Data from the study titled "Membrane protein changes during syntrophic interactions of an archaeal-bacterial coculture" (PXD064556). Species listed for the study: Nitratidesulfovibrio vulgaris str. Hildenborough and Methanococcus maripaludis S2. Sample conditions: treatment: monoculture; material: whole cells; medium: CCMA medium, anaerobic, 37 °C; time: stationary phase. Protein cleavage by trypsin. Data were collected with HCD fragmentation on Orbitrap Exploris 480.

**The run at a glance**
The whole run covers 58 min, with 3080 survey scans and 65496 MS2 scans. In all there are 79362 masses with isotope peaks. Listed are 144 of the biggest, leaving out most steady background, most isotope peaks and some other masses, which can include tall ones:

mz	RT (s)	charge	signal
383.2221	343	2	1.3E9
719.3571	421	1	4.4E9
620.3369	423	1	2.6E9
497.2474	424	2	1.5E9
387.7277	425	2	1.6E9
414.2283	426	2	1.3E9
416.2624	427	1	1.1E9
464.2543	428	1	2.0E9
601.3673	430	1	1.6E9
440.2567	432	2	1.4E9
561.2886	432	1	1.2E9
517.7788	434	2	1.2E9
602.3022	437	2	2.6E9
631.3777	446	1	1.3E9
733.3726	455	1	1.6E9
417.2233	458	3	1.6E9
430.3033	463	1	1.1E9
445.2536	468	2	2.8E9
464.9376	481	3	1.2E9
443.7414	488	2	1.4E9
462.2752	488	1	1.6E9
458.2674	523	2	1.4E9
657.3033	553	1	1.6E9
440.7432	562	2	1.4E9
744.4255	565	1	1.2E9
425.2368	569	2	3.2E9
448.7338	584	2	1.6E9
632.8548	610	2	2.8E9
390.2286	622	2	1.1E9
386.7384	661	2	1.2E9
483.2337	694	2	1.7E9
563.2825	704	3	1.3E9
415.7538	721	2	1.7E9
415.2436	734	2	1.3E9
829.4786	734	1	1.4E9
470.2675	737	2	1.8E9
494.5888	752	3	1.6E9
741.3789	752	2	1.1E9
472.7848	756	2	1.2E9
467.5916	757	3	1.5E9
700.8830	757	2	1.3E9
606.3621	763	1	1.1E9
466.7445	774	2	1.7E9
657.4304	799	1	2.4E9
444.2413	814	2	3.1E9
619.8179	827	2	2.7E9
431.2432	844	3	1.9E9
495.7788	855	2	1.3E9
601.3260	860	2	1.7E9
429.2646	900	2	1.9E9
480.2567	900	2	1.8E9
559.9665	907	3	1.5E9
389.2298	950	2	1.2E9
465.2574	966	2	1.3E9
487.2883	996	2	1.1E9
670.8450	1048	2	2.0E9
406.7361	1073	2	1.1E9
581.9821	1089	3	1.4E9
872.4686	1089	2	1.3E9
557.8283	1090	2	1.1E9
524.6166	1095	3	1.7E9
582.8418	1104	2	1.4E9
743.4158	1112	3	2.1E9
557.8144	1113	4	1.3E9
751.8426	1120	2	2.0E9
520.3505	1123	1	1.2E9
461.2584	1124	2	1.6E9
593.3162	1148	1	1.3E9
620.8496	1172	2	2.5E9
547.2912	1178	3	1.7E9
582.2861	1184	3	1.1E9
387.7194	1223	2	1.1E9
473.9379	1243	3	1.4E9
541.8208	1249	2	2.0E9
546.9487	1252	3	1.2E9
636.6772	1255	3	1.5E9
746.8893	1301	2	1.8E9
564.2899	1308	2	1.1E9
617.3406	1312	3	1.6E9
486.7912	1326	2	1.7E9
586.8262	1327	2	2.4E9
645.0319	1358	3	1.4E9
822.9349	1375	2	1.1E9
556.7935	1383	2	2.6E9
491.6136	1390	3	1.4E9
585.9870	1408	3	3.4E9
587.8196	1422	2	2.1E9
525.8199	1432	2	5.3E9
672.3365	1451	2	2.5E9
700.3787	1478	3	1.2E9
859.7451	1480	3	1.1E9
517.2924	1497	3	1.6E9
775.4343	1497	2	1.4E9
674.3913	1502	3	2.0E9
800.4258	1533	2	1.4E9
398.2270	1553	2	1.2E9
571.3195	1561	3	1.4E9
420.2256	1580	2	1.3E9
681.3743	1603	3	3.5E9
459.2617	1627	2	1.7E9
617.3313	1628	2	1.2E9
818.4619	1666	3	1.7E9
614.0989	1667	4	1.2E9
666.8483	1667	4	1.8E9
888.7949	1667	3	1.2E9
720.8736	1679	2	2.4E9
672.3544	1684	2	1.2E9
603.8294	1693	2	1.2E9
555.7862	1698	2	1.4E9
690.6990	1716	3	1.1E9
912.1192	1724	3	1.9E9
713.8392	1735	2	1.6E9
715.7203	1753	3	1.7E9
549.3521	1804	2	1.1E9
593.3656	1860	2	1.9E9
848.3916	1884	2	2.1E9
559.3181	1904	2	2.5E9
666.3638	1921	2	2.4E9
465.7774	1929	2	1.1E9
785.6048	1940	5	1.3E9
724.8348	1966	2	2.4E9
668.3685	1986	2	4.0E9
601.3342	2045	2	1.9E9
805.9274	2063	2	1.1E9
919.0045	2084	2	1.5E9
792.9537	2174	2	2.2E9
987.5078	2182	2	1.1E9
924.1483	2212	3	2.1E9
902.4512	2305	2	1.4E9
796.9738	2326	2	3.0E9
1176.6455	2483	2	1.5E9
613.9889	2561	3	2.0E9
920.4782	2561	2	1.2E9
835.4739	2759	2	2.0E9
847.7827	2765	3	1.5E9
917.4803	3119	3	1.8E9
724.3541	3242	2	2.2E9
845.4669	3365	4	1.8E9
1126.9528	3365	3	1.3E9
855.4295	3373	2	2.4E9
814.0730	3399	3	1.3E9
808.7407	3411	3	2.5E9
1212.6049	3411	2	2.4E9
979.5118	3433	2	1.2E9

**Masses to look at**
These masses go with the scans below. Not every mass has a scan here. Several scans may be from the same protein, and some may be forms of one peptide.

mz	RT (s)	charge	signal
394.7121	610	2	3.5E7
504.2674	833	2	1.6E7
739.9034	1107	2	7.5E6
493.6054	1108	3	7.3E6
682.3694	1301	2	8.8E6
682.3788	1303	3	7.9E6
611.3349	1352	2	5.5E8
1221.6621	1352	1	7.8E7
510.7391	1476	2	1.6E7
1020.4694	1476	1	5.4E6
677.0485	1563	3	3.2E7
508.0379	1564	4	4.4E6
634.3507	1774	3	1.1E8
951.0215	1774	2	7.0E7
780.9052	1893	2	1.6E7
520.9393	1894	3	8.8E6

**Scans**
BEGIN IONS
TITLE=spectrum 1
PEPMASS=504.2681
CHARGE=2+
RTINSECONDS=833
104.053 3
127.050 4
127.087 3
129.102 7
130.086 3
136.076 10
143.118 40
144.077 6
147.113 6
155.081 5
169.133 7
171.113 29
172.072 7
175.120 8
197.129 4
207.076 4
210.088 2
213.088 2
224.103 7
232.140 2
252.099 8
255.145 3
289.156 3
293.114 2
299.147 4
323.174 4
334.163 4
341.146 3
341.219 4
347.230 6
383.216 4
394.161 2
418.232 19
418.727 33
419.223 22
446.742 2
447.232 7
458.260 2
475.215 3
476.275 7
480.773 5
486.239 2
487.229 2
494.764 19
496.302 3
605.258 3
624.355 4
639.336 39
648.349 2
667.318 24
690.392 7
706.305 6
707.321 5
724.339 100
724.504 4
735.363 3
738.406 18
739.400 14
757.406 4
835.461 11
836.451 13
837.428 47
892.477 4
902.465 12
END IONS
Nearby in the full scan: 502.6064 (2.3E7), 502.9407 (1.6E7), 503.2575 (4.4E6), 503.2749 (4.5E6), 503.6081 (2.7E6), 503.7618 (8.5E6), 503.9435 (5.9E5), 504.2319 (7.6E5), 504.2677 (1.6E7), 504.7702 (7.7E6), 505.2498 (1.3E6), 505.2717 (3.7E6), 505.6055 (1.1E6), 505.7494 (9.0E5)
Shortlist:
  AVIGYGSQGR [very likely]
Protein: Ketol-acid reductoisomerase (NADP(+)) (ilvC, Q6LZH4)
Peaks accounted for: 136.076 imm. Y; 143.118 a2; 171.113 b2; 175.120 y1; 232.140 y2; 334.163 y6(2+); 341.219 b4; 447.232 y4; 486.239 y5-H2O; 487.229 y5-NH3; 667.318 y6; 724.339 y7; 837.428 y8

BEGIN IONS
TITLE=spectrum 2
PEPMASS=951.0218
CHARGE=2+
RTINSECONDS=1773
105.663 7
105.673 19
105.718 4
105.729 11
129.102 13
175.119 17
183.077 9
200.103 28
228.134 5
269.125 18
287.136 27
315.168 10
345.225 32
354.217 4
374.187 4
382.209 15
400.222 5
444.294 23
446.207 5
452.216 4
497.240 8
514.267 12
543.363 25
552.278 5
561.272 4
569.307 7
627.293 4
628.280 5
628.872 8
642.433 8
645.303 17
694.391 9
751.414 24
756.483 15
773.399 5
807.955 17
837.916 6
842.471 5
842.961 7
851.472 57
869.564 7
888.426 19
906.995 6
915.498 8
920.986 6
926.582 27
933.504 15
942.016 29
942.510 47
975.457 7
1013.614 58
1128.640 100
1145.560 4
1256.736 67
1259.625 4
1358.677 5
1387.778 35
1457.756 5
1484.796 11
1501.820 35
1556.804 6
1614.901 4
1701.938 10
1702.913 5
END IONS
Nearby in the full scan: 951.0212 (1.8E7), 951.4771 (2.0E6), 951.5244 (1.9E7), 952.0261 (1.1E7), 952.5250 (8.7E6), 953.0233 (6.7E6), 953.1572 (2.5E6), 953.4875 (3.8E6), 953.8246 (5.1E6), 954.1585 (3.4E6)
Shortlist:
  AQSLNMKDSGLNVVVGLR [near certain]
Protein: Ketol-acid reductoisomerase (NADP(+)) (ilvC, Q6LZH4)
Peaks accounted for: 175.119 y1; 183.077 b2-NH3; 200.103 b2; 228.134 LN internal; 269.125 b3-H2O; 287.136 b3; 315.168 SLN internal; 345.225 y3; 374.187 NMK internal; 382.209 b4-H2O; 400.222 b4; 444.294 y4; 446.207 SLNM internal; 497.240 b5-NH3; 514.267 b5; 543.363 y5; 627.293 b6-H2O; 628.280 b6-NH3; 628.872 y12(2+); 642.433 y6; 645.303 b6; 694.391 y13(2+); 751.414 y14(2+); 773.399 b7; 807.955 y15(2+); 842.471 y16-H2O(2+); 842.961 y16-NH3(2+); 851.472 y16(2+); 869.564 y8; 888.426 b8; 906.995 y17-NH3(2+); 915.498 y17(2+); 926.582 y9; 942.016 p-H2O(2+); 942.510 p-NH3(2+); 975.457 b9; 1013.614 y10; 1128.640 y11; 1145.560 b11; 1256.736 y12; 1358.677 b13; 1387.778 y13; 1457.756 b14; 1484.796 y14-NH3; 1501.820 y14; 1556.804 b15; 1614.901 y15; 1701.938 y16

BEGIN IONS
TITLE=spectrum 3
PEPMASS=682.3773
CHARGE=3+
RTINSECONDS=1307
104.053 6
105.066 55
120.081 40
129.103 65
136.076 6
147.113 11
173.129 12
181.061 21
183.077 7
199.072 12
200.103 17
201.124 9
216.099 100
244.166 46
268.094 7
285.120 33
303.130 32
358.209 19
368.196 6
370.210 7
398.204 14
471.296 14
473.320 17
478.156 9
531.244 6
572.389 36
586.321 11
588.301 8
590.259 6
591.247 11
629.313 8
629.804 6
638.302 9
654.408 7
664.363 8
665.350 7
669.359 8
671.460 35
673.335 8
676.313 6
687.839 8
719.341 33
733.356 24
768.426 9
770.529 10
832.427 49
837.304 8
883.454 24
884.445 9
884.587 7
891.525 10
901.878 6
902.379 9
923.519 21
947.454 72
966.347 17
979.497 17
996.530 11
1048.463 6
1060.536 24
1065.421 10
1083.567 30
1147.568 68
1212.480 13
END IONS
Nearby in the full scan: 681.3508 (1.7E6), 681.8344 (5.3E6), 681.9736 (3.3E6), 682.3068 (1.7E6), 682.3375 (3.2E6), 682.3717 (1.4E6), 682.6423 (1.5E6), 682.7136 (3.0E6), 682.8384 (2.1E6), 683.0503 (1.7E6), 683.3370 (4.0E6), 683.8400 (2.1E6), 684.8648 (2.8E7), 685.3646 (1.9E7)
Shortlist:
  AQSLNM(ox)KDSGLNVVVGLRK [very likely]
Protein: Ketol-acid reductoisomerase (NADP(+)) (ilvC, Q6LZH4)
Peaks accounted for: 104.053 imm. M; 129.103 y1-H2O; 147.113 y1; 183.077 b2-NH3; 200.103 b2; 473.320 y4; 572.389 y5; 638.302 b12(2+); 671.460 y6; 687.839 b13(2+); 770.529 y7; 923.519 y17(2+); 1048.463 b10
Likely also present: SQSIDVM(ox)DLNPK (2+, m/z 681.83): 216.099 b2; 244.166 y2; 303.130 b3; 358.209 y3; 471.296 y4; 531.244 b5; 586.321 y5; 733.356 y6; 832.427 y7; 947.454 y8; 1060.536 y9; 1147.568 y10

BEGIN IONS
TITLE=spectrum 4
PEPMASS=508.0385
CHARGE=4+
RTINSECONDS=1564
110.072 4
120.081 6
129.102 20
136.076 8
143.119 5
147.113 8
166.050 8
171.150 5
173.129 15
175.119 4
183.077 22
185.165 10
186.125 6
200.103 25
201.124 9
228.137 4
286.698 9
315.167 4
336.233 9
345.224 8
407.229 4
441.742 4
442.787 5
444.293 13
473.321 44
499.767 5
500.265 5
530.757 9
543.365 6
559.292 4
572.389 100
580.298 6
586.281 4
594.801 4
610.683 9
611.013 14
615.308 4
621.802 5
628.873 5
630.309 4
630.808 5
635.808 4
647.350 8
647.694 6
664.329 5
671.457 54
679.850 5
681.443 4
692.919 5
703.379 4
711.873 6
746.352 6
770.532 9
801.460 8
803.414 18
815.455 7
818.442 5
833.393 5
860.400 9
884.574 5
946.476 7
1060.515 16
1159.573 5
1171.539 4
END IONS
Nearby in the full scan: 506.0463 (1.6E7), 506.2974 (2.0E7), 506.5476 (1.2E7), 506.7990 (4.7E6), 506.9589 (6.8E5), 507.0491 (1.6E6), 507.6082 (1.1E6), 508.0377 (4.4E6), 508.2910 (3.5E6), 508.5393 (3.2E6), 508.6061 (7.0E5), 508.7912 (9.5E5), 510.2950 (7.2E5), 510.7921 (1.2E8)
Relative to scan 3, this peptide measures about 15.99 Da lighter. The peaks in common include that scan's b2, y1, y4, y5, y6 and y7. Moved by the same mass, divided by the ion's charge: scan 3's b12(2+) to 630.309.
Shortlist:
  AQSLNMKDSGLNVVVGLRK [near certain]
Protein: Ketol-acid reductoisomerase (NADP(+)) (ilvC, Q6LZH4)
Peaks accounted for: 129.102 y1-H2O; 147.113 y1; 173.129 SL-CO internal; 183.077 b2-NH3; 200.103 b2; 201.124 SL internal; 228.137 LN internal; 286.698 y5(2+); 315.167 SLN internal; 336.233 y6(2+); 442.787 y8(2+); 473.321 y4; 572.389 y5; 610.683 y17(3+); 611.013 y17(3+) 13C; 628.873 y12(2+); 630.309 b12(2+); 630.808 b12(2+) 13C; 671.457 y6; 692.919 y13(2+); 770.532 y7; 815.455 y15(2+); 884.574 y8

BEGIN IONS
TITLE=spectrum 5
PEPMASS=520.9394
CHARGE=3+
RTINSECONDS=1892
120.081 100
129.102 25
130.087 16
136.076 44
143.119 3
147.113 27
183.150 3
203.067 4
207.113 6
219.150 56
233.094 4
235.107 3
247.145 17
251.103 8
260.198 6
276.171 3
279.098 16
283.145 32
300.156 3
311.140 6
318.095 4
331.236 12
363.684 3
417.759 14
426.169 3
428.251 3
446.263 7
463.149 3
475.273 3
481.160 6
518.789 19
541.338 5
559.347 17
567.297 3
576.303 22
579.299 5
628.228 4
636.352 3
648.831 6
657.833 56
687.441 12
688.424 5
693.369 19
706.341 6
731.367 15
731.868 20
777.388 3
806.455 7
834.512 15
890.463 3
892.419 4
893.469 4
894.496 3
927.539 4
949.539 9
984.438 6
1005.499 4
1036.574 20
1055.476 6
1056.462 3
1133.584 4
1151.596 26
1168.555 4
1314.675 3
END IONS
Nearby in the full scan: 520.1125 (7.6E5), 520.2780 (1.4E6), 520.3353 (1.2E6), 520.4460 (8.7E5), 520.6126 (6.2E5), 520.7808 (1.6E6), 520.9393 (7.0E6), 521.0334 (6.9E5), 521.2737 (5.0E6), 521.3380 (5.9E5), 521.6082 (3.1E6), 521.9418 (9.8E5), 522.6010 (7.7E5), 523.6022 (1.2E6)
Shortlist:
  VFYDSDFKLDALK [near certain]
Protein: Ketol-acid reductoisomerase (NADP(+)) (ilvC, Q6LZH4)
Peaks accounted for: 120.081 imm. F; 129.102 y1-H2O; 130.087 y1-NH3; 136.076 imm. Y; 147.113 y1; 203.067 DS internal; 219.150 a2; 247.145 b2; 251.103 YD-CO internal; 260.198 y2; 276.171 FK internal; 279.098 YD internal; 283.145 FY-CO internal; 300.156 LDA internal; 311.140 FY internal; 318.095 DSD internal; 331.236 y3; 417.759 y7(2+); 426.169 FYD internal; 428.251 y4-H2O; 446.263 y4; 475.273 y8(2+); 481.160 YDSD internal; 518.789 y9(2+); 541.338 y5-H2O; 559.347 y5; 567.297 y10-H2O(2+); 576.303 y10(2+); 648.831 y11-H2O(2+); 657.833 y11(2+); 687.441 y6; 731.367 y12(2+); 731.868 y12(2+) 13C; 834.512 y7; 949.539 y8; 1036.574 y9; 1133.584 y10-H2O; 1151.596 y10

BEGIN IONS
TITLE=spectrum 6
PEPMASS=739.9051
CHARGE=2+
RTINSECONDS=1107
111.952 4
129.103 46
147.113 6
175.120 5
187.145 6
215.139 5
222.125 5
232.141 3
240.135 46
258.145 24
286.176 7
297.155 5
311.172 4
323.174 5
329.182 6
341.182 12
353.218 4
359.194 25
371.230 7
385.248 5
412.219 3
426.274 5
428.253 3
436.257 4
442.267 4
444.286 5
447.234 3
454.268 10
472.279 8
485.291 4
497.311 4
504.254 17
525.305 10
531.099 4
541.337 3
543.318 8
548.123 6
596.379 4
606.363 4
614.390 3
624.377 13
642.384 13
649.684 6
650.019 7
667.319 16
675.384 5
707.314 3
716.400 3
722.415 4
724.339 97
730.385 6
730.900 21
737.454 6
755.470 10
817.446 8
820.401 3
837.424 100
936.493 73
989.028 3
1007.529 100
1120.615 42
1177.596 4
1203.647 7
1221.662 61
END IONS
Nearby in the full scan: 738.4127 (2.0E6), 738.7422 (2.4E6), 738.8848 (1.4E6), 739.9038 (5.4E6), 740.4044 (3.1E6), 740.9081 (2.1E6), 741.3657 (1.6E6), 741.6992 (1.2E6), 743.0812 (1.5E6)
Compared with scan 1, this peptide measures about 471.27 Da heavier. The peaks in common include that scan's y1, y2, y4, y6, y7 and y8. Moved by the same mass: scan 1's b2 to 642.384 (b6 here).
Shortlist:
  EKTIAVIGYGSQGR [near certain]
Protein: Ketol-acid reductoisomerase (NADP(+)) (ilvC, Q6LZH4)
Peaks accounted for: 175.120 y1; 187.145 TI-CO internal; 215.139 TI internal; 232.141 y2; 240.135 b2-H2O; 258.145 b2; 286.176 TIA internal; 341.182 b3-H2O; 359.194 b3; 385.248 TIAV internal; 444.286 a4; 447.234 y4; 454.268 b4-H2O; 472.279 b4; 504.254 y5; 525.305 b5-H2O; 543.318 b5; 614.390 a6; 624.377 b6-H2O; 642.384 b6; 667.319 y6; 675.384 y13(2+); 707.314 y7-NH3; 724.339 y7; 730.900 p-H2O(2+); 737.454 b7-H2O; 755.470 b7; 820.401 y8-NH3; 837.424 y8; 936.493 y9; 1007.529 y10; 1120.615 y11; 1203.647 y12-H2O; 1221.662 y12

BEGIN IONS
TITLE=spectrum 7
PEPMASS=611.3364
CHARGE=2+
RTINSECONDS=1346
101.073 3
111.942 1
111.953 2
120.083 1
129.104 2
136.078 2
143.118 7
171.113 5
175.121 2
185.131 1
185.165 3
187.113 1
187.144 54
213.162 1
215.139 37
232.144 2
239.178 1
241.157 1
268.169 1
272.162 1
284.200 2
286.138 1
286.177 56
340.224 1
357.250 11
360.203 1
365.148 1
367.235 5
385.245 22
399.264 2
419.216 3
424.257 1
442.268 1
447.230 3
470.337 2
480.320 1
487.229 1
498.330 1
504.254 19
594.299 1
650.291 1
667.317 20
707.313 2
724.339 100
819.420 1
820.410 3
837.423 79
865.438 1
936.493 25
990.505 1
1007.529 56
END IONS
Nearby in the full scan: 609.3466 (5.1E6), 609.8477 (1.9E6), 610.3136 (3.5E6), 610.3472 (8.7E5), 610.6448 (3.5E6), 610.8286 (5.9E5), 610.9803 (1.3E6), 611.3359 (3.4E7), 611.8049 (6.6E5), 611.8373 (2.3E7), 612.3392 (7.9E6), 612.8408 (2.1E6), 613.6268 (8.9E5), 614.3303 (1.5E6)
Against scan 1, this peptide measures about 214.14 Da heavier. Recurring here: scan 1's y1, y2, y4, y6, y7 and y8. Shifted by that mass: that scan's b2 to 385.245 (b4 here).
Shortlist:
  TIAVIGYGSQGR [near certain]
Protein: Ketol-acid reductoisomerase (NADP(+)) (ilvC, Q6LZH4)
Peaks accounted for: 136.078 imm. Y; 143.118 AV-CO internal; 171.113 AV internal; 175.121 y1; 185.131 IA internal; 185.165 VI-CO internal; 187.144 a2; 213.162 VI internal; 215.139 b2; 232.144 y2; 268.169 b3-H2O; 286.177 b3; 357.250 a4; 360.203 y3; 365.148 GYGS internal; 367.235 b4-H2O; 385.245 b4; 419.216 y8(2+); 447.230 y4; 470.337 a5; 480.320 b5-H2O; 487.229 y5-NH3; 498.330 b5; 504.254 y5; 650.291 y6-NH3; 667.317 y6; 707.313 y7-NH3; 724.339 y7; 819.420 y8-H2O; 837.423 y8; 936.493 y9; 990.505 y10-NH3; 1007.529 y10

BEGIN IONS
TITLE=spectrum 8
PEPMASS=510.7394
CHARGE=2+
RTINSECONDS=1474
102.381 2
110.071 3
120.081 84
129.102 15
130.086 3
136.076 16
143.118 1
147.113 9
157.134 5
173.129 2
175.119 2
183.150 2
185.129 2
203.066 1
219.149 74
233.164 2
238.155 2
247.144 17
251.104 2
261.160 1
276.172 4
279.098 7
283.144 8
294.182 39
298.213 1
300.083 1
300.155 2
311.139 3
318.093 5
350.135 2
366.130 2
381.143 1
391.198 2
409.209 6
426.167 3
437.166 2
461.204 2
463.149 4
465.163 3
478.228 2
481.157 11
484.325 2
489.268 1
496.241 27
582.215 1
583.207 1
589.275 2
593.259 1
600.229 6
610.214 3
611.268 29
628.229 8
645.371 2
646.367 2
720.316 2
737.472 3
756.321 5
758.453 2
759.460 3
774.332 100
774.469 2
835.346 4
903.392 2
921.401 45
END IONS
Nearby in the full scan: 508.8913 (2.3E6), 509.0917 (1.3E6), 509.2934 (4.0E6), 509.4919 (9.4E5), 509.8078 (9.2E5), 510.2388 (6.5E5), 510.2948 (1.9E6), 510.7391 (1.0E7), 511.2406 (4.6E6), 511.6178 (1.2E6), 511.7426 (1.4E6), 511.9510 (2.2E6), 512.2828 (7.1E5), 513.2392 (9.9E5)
Relative to scan 5, the neutral mass is about 540.33 Da lighter. Recurring here: that scan's b2 and y1. Shifted by that mass, divided by the ion's charge: that scan's y7 to 294.182 (y2 here), y8 to 409.209 (y3 here), y9 to 496.241 (y4 here), y10 to 611.268 (y5 here), y12(2+) to 461.204 (y7(2+) here).
Shortlist:
  VFYDSDFK [near certain]
Protein: Ketol-acid reductoisomerase (NADP(+)) (ilvC, Q6LZH4)
Peaks accounted for: 120.081 imm. F; 129.102 y1-H2O; 130.086 y1-NH3; 136.076 imm. Y; 147.113 y1; 203.066 DS internal; 219.149 a2; 247.144 b2; 251.104 YD-CO internal; 276.172 y2-H2O; 279.098 YD internal; 283.144 FY-CO internal; 294.182 y2; 300.083 DSD-H2O internal; 311.139 FY internal; 318.093 DSD internal; 350.135 SDF internal; 366.130 YDS internal; 391.198 y3-H2O; 409.209 y3; 426.167 FYD internal; 461.204 y7(2+); 465.163 DSDF internal; 478.228 y4-H2O; 481.157 YDSD internal; 496.241 y4; 593.259 y5-H2O; 611.268 y5; 756.321 y6-H2O; 774.332 y6; 903.392 y7-H2O; 921.401 y7

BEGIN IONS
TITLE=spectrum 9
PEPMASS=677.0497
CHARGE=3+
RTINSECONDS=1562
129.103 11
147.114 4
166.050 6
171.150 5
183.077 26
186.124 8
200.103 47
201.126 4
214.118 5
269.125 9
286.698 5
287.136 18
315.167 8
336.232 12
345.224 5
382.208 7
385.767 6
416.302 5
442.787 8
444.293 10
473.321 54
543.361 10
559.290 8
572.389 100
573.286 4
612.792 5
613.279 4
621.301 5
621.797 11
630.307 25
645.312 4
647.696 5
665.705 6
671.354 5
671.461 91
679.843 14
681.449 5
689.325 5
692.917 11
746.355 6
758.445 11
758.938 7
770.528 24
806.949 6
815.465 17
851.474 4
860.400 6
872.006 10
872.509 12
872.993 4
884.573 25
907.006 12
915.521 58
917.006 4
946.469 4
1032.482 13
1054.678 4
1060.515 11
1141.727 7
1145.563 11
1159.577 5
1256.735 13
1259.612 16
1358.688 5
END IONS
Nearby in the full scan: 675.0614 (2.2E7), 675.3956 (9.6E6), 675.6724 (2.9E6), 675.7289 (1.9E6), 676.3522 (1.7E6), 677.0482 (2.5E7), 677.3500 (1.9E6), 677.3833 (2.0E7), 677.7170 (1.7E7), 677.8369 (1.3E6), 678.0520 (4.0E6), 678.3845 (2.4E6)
The same neutral mass as scan 4, at another charge and at about the same time. The peaks in common include that scan's y5(2+), y6, y6(2+), y7, y8, y8(2+), y13(2+) and y15(2+).
Shortlist:
  AQSLNMKDSGLNVVVGLRK [near certain]
Protein: Ketol-acid reductoisomerase (NADP(+)) (ilvC, Q6LZH4)
Peaks accounted for: 129.103 y1-H2O; 147.114 y1; 183.077 b2-NH3; 186.124 NV-CO internal; 200.103 b2; 201.126 SL internal; 214.118 NV internal; 269.125 b3-H2O; 286.698 y5(2+); 287.136 b3; 315.167 SLN internal; 336.232 y6(2+); 382.208 b4-H2O; 385.767 y7(2+); 416.302 y3; 442.787 y8(2+); 473.321 y4; 572.389 y5; 573.286 b11(2+); 621.301 b12-H2O(2+); 621.797 b12-NH3(2+); 630.307 b12(2+); 645.312 b6; 671.461 y6; 679.843 b13(2+); 692.917 y13(2+); 758.445 y14(2+); 770.528 y7; 806.949 y15-NH3(2+); 815.465 y15(2+); 872.006 y16(2+); 872.509 y16(2+) 13C; 884.573 y8; 907.006 y17-NH3(2+); 915.521 y17(2+); 1032.482 b10; 1054.678 y10; 1145.563 b11; 1256.735 y12; 1259.612 b12; 1358.688 b13

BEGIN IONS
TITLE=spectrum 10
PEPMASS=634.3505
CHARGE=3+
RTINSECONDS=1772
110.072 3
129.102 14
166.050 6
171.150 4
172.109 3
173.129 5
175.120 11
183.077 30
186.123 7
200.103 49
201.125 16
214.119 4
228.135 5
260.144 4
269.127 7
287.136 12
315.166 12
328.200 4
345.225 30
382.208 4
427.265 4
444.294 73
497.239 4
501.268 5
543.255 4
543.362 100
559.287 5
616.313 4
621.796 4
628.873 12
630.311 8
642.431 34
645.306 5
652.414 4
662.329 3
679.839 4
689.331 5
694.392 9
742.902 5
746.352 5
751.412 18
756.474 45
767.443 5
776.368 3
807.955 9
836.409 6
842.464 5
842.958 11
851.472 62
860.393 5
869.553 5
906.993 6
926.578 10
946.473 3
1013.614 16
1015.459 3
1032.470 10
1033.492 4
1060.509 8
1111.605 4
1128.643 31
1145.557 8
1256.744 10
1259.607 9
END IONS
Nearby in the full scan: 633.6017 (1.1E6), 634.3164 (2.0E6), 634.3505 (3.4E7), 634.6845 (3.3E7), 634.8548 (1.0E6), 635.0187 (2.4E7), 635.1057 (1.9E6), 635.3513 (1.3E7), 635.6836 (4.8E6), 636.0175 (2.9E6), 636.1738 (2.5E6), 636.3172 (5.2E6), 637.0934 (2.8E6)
The same neutral mass as scan 2, at another charge and at about the same time. Shared peaks include scan 2's y10, y11, y12, y12(2+), y13(2+), y14(2+), y15(2+) and y16(2+).
Shortlist:
  AQSLNMKDSGLNVVVGLR [near certain]
Protein: Ketol-acid reductoisomerase (NADP(+)) (ilvC, Q6LZH4)
Peaks accounted for: 172.109 a2; 173.129 SL-CO internal; 175.120 y1; 183.077 b2-NH3; 186.123 NV-CO internal; 200.103 b2; 201.125 SL internal; 214.119 NV internal; 228.135 LN internal; 260.144 MK internal; 269.127 b3-H2O; 287.136 b3; 315.166 SLN internal; 328.200 y3-NH3; 345.225 y3; 382.208 b4-H2O; 427.265 y4-NH3; 444.294 y4; 497.239 b5-NH3; 543.362 y5; 621.796 b12-NH3(2+); 628.873 y12(2+); 630.311 b12(2+); 642.431 y6; 645.306 b6; 679.839 b13(2+); 694.392 y13(2+); 742.902 y14-NH3(2+); 751.412 y14(2+); 756.474 y7; 807.955 y15(2+); 842.464 y16-H2O(2+); 842.958 y16-NH3(2+); 851.472 y16(2+); 869.553 y8; 906.993 y17-NH3(2+); 926.578 y9; 1013.614 y10; 1015.459 b10-NH3; 1032.470 b10; 1111.605 y11-NH3; 1128.643 y11; 1145.557 b11; 1256.744 y12; 1259.607 b12

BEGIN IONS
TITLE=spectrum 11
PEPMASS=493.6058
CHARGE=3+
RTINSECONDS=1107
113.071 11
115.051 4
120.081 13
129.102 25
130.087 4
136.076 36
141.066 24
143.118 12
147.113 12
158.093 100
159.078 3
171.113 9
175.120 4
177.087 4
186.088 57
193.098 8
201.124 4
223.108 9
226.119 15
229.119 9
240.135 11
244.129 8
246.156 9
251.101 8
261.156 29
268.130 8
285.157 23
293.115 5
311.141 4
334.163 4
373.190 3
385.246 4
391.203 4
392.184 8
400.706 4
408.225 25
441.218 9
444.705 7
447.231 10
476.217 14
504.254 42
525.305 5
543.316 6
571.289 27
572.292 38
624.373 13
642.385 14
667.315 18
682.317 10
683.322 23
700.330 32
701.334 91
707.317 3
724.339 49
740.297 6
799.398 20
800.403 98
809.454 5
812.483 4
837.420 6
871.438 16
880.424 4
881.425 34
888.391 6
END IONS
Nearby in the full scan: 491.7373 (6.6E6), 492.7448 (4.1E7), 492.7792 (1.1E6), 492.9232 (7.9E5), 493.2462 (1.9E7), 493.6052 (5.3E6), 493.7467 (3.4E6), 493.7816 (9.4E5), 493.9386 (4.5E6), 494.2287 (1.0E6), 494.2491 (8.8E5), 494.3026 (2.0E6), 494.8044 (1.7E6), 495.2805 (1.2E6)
The same neutral mass as scan 6, at another charge and at about the same time. The peaks in common include that scan's b5, b6, y1, y4, y5, y6, y7 and y8.
Shortlist:
  EKTIAVIGYGSQGR [near certain]
Protein: Ketol-acid reductoisomerase (NADP(+)) (ilvC, Q6LZH4)
Peaks accounted for: 136.076 imm. Y; 158.093 y1-NH3; 175.120 y1; 240.135 b2-H2O; 334.163 y6(2+); 385.246 TIAV internal; 447.231 y4; 504.254 y5; 525.305 b5-H2O; 543.316 b5; 624.373 b6-H2O; 642.385 b6; 667.315 y6; 707.317 y7-NH3; 724.339 y7; 812.483 b8; 837.420 y8
Likely also present: NAVEYFNK (2+, m/z 492.74): 147.113 y1; 186.088 b2; 261.156 y2; 285.157 b3; 408.225 y3; 571.289 y4; 700.330 y5; 799.398 y6

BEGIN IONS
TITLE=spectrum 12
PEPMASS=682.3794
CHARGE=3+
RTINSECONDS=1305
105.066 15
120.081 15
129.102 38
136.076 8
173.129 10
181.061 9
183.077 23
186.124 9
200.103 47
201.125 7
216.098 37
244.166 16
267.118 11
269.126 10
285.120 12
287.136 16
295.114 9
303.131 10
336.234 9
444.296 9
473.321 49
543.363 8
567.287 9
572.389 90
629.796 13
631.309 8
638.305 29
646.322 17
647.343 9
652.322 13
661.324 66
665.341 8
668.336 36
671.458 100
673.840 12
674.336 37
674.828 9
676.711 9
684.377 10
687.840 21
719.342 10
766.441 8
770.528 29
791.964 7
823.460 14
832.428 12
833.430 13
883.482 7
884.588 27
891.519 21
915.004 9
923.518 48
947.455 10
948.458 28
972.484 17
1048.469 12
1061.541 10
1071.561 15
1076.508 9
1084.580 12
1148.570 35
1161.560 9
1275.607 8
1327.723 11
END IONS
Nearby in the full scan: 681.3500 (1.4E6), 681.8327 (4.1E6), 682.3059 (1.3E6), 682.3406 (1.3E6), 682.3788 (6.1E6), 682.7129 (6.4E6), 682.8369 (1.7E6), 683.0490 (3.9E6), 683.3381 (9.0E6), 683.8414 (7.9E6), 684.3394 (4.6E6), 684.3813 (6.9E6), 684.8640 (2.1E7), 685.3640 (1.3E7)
Same precursor as scan 3 and at about the same time. The peaks in common include that scan's b10, b12(2+), b13(2+), y4, y5, y6, y7 and y17(2+).
Shortlist:
  AQSLNM(ox)KDSGLNVVVGLRK [near certain]
Protein: Ketol-acid reductoisomerase (NADP(+)) (ilvC, Q6LZH4)
Peaks accounted for: 129.102 y1-H2O; 173.129 SL-CO internal; 183.077 b2-NH3; 200.103 b2; 201.125 SL internal; 216.098 QS internal; 269.126 b3-H2O; 287.136 b3; 336.234 y6(2+); 473.321 y4; 572.389 y5; 629.796 b12-NH3(2+); 638.305 b12(2+); 671.458 y6; 676.711 p-NH3(3+); 687.840 b13(2+); 766.441 y14(2+); 770.528 y7; 823.460 y15(2+); 891.519 y17-CH4SO(2+); 915.004 y17-NH3(2+); 923.518 y17(2+); 1048.469 b10; 1161.560 b11; 1275.607 b12

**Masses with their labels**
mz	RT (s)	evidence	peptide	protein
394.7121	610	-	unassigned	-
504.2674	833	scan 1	AVIGYGSQGR	ilvC
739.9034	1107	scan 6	EKTIAVIGYGSQGR	ilvC
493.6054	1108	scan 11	EKTIAVIGYGSQGR	ilvC
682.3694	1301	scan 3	AQSLNM(ox)KDSGLNVVVGLRK	ilvC
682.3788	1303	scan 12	AQSLNM(ox)KDSGLNVVVGLRK	ilvC
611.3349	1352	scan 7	TIAVIGYGSQGR	ilvC
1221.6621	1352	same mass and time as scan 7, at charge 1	TIAVIGYGSQGR	ilvC
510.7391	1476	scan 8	VFYDSDFK	ilvC
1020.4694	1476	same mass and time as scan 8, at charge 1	VFYDSDFK	ilvC
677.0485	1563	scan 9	AQSLNMKDSGLNVVVGLRK	ilvC
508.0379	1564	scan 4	AQSLNMKDSGLNVVVGLRK	ilvC
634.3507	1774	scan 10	AQSLNMKDSGLNVVVGLR	ilvC
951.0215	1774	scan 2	AQSLNMKDSGLNVVVGLR	ilvC
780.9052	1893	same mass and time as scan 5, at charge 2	VFYDSDFKLDALK	ilvC
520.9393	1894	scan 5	VFYDSDFKLDALK	ilvC

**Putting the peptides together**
- Scans 1, 2, 3, 4, 5, 6, 7, 8, 9, 10, 11 and 12: 7 peptides of Ketol-acid reductoisomerase (NADP(+)) (ilvC, Q6LZH4). These scans cover residues 3-48 of its 330 residues.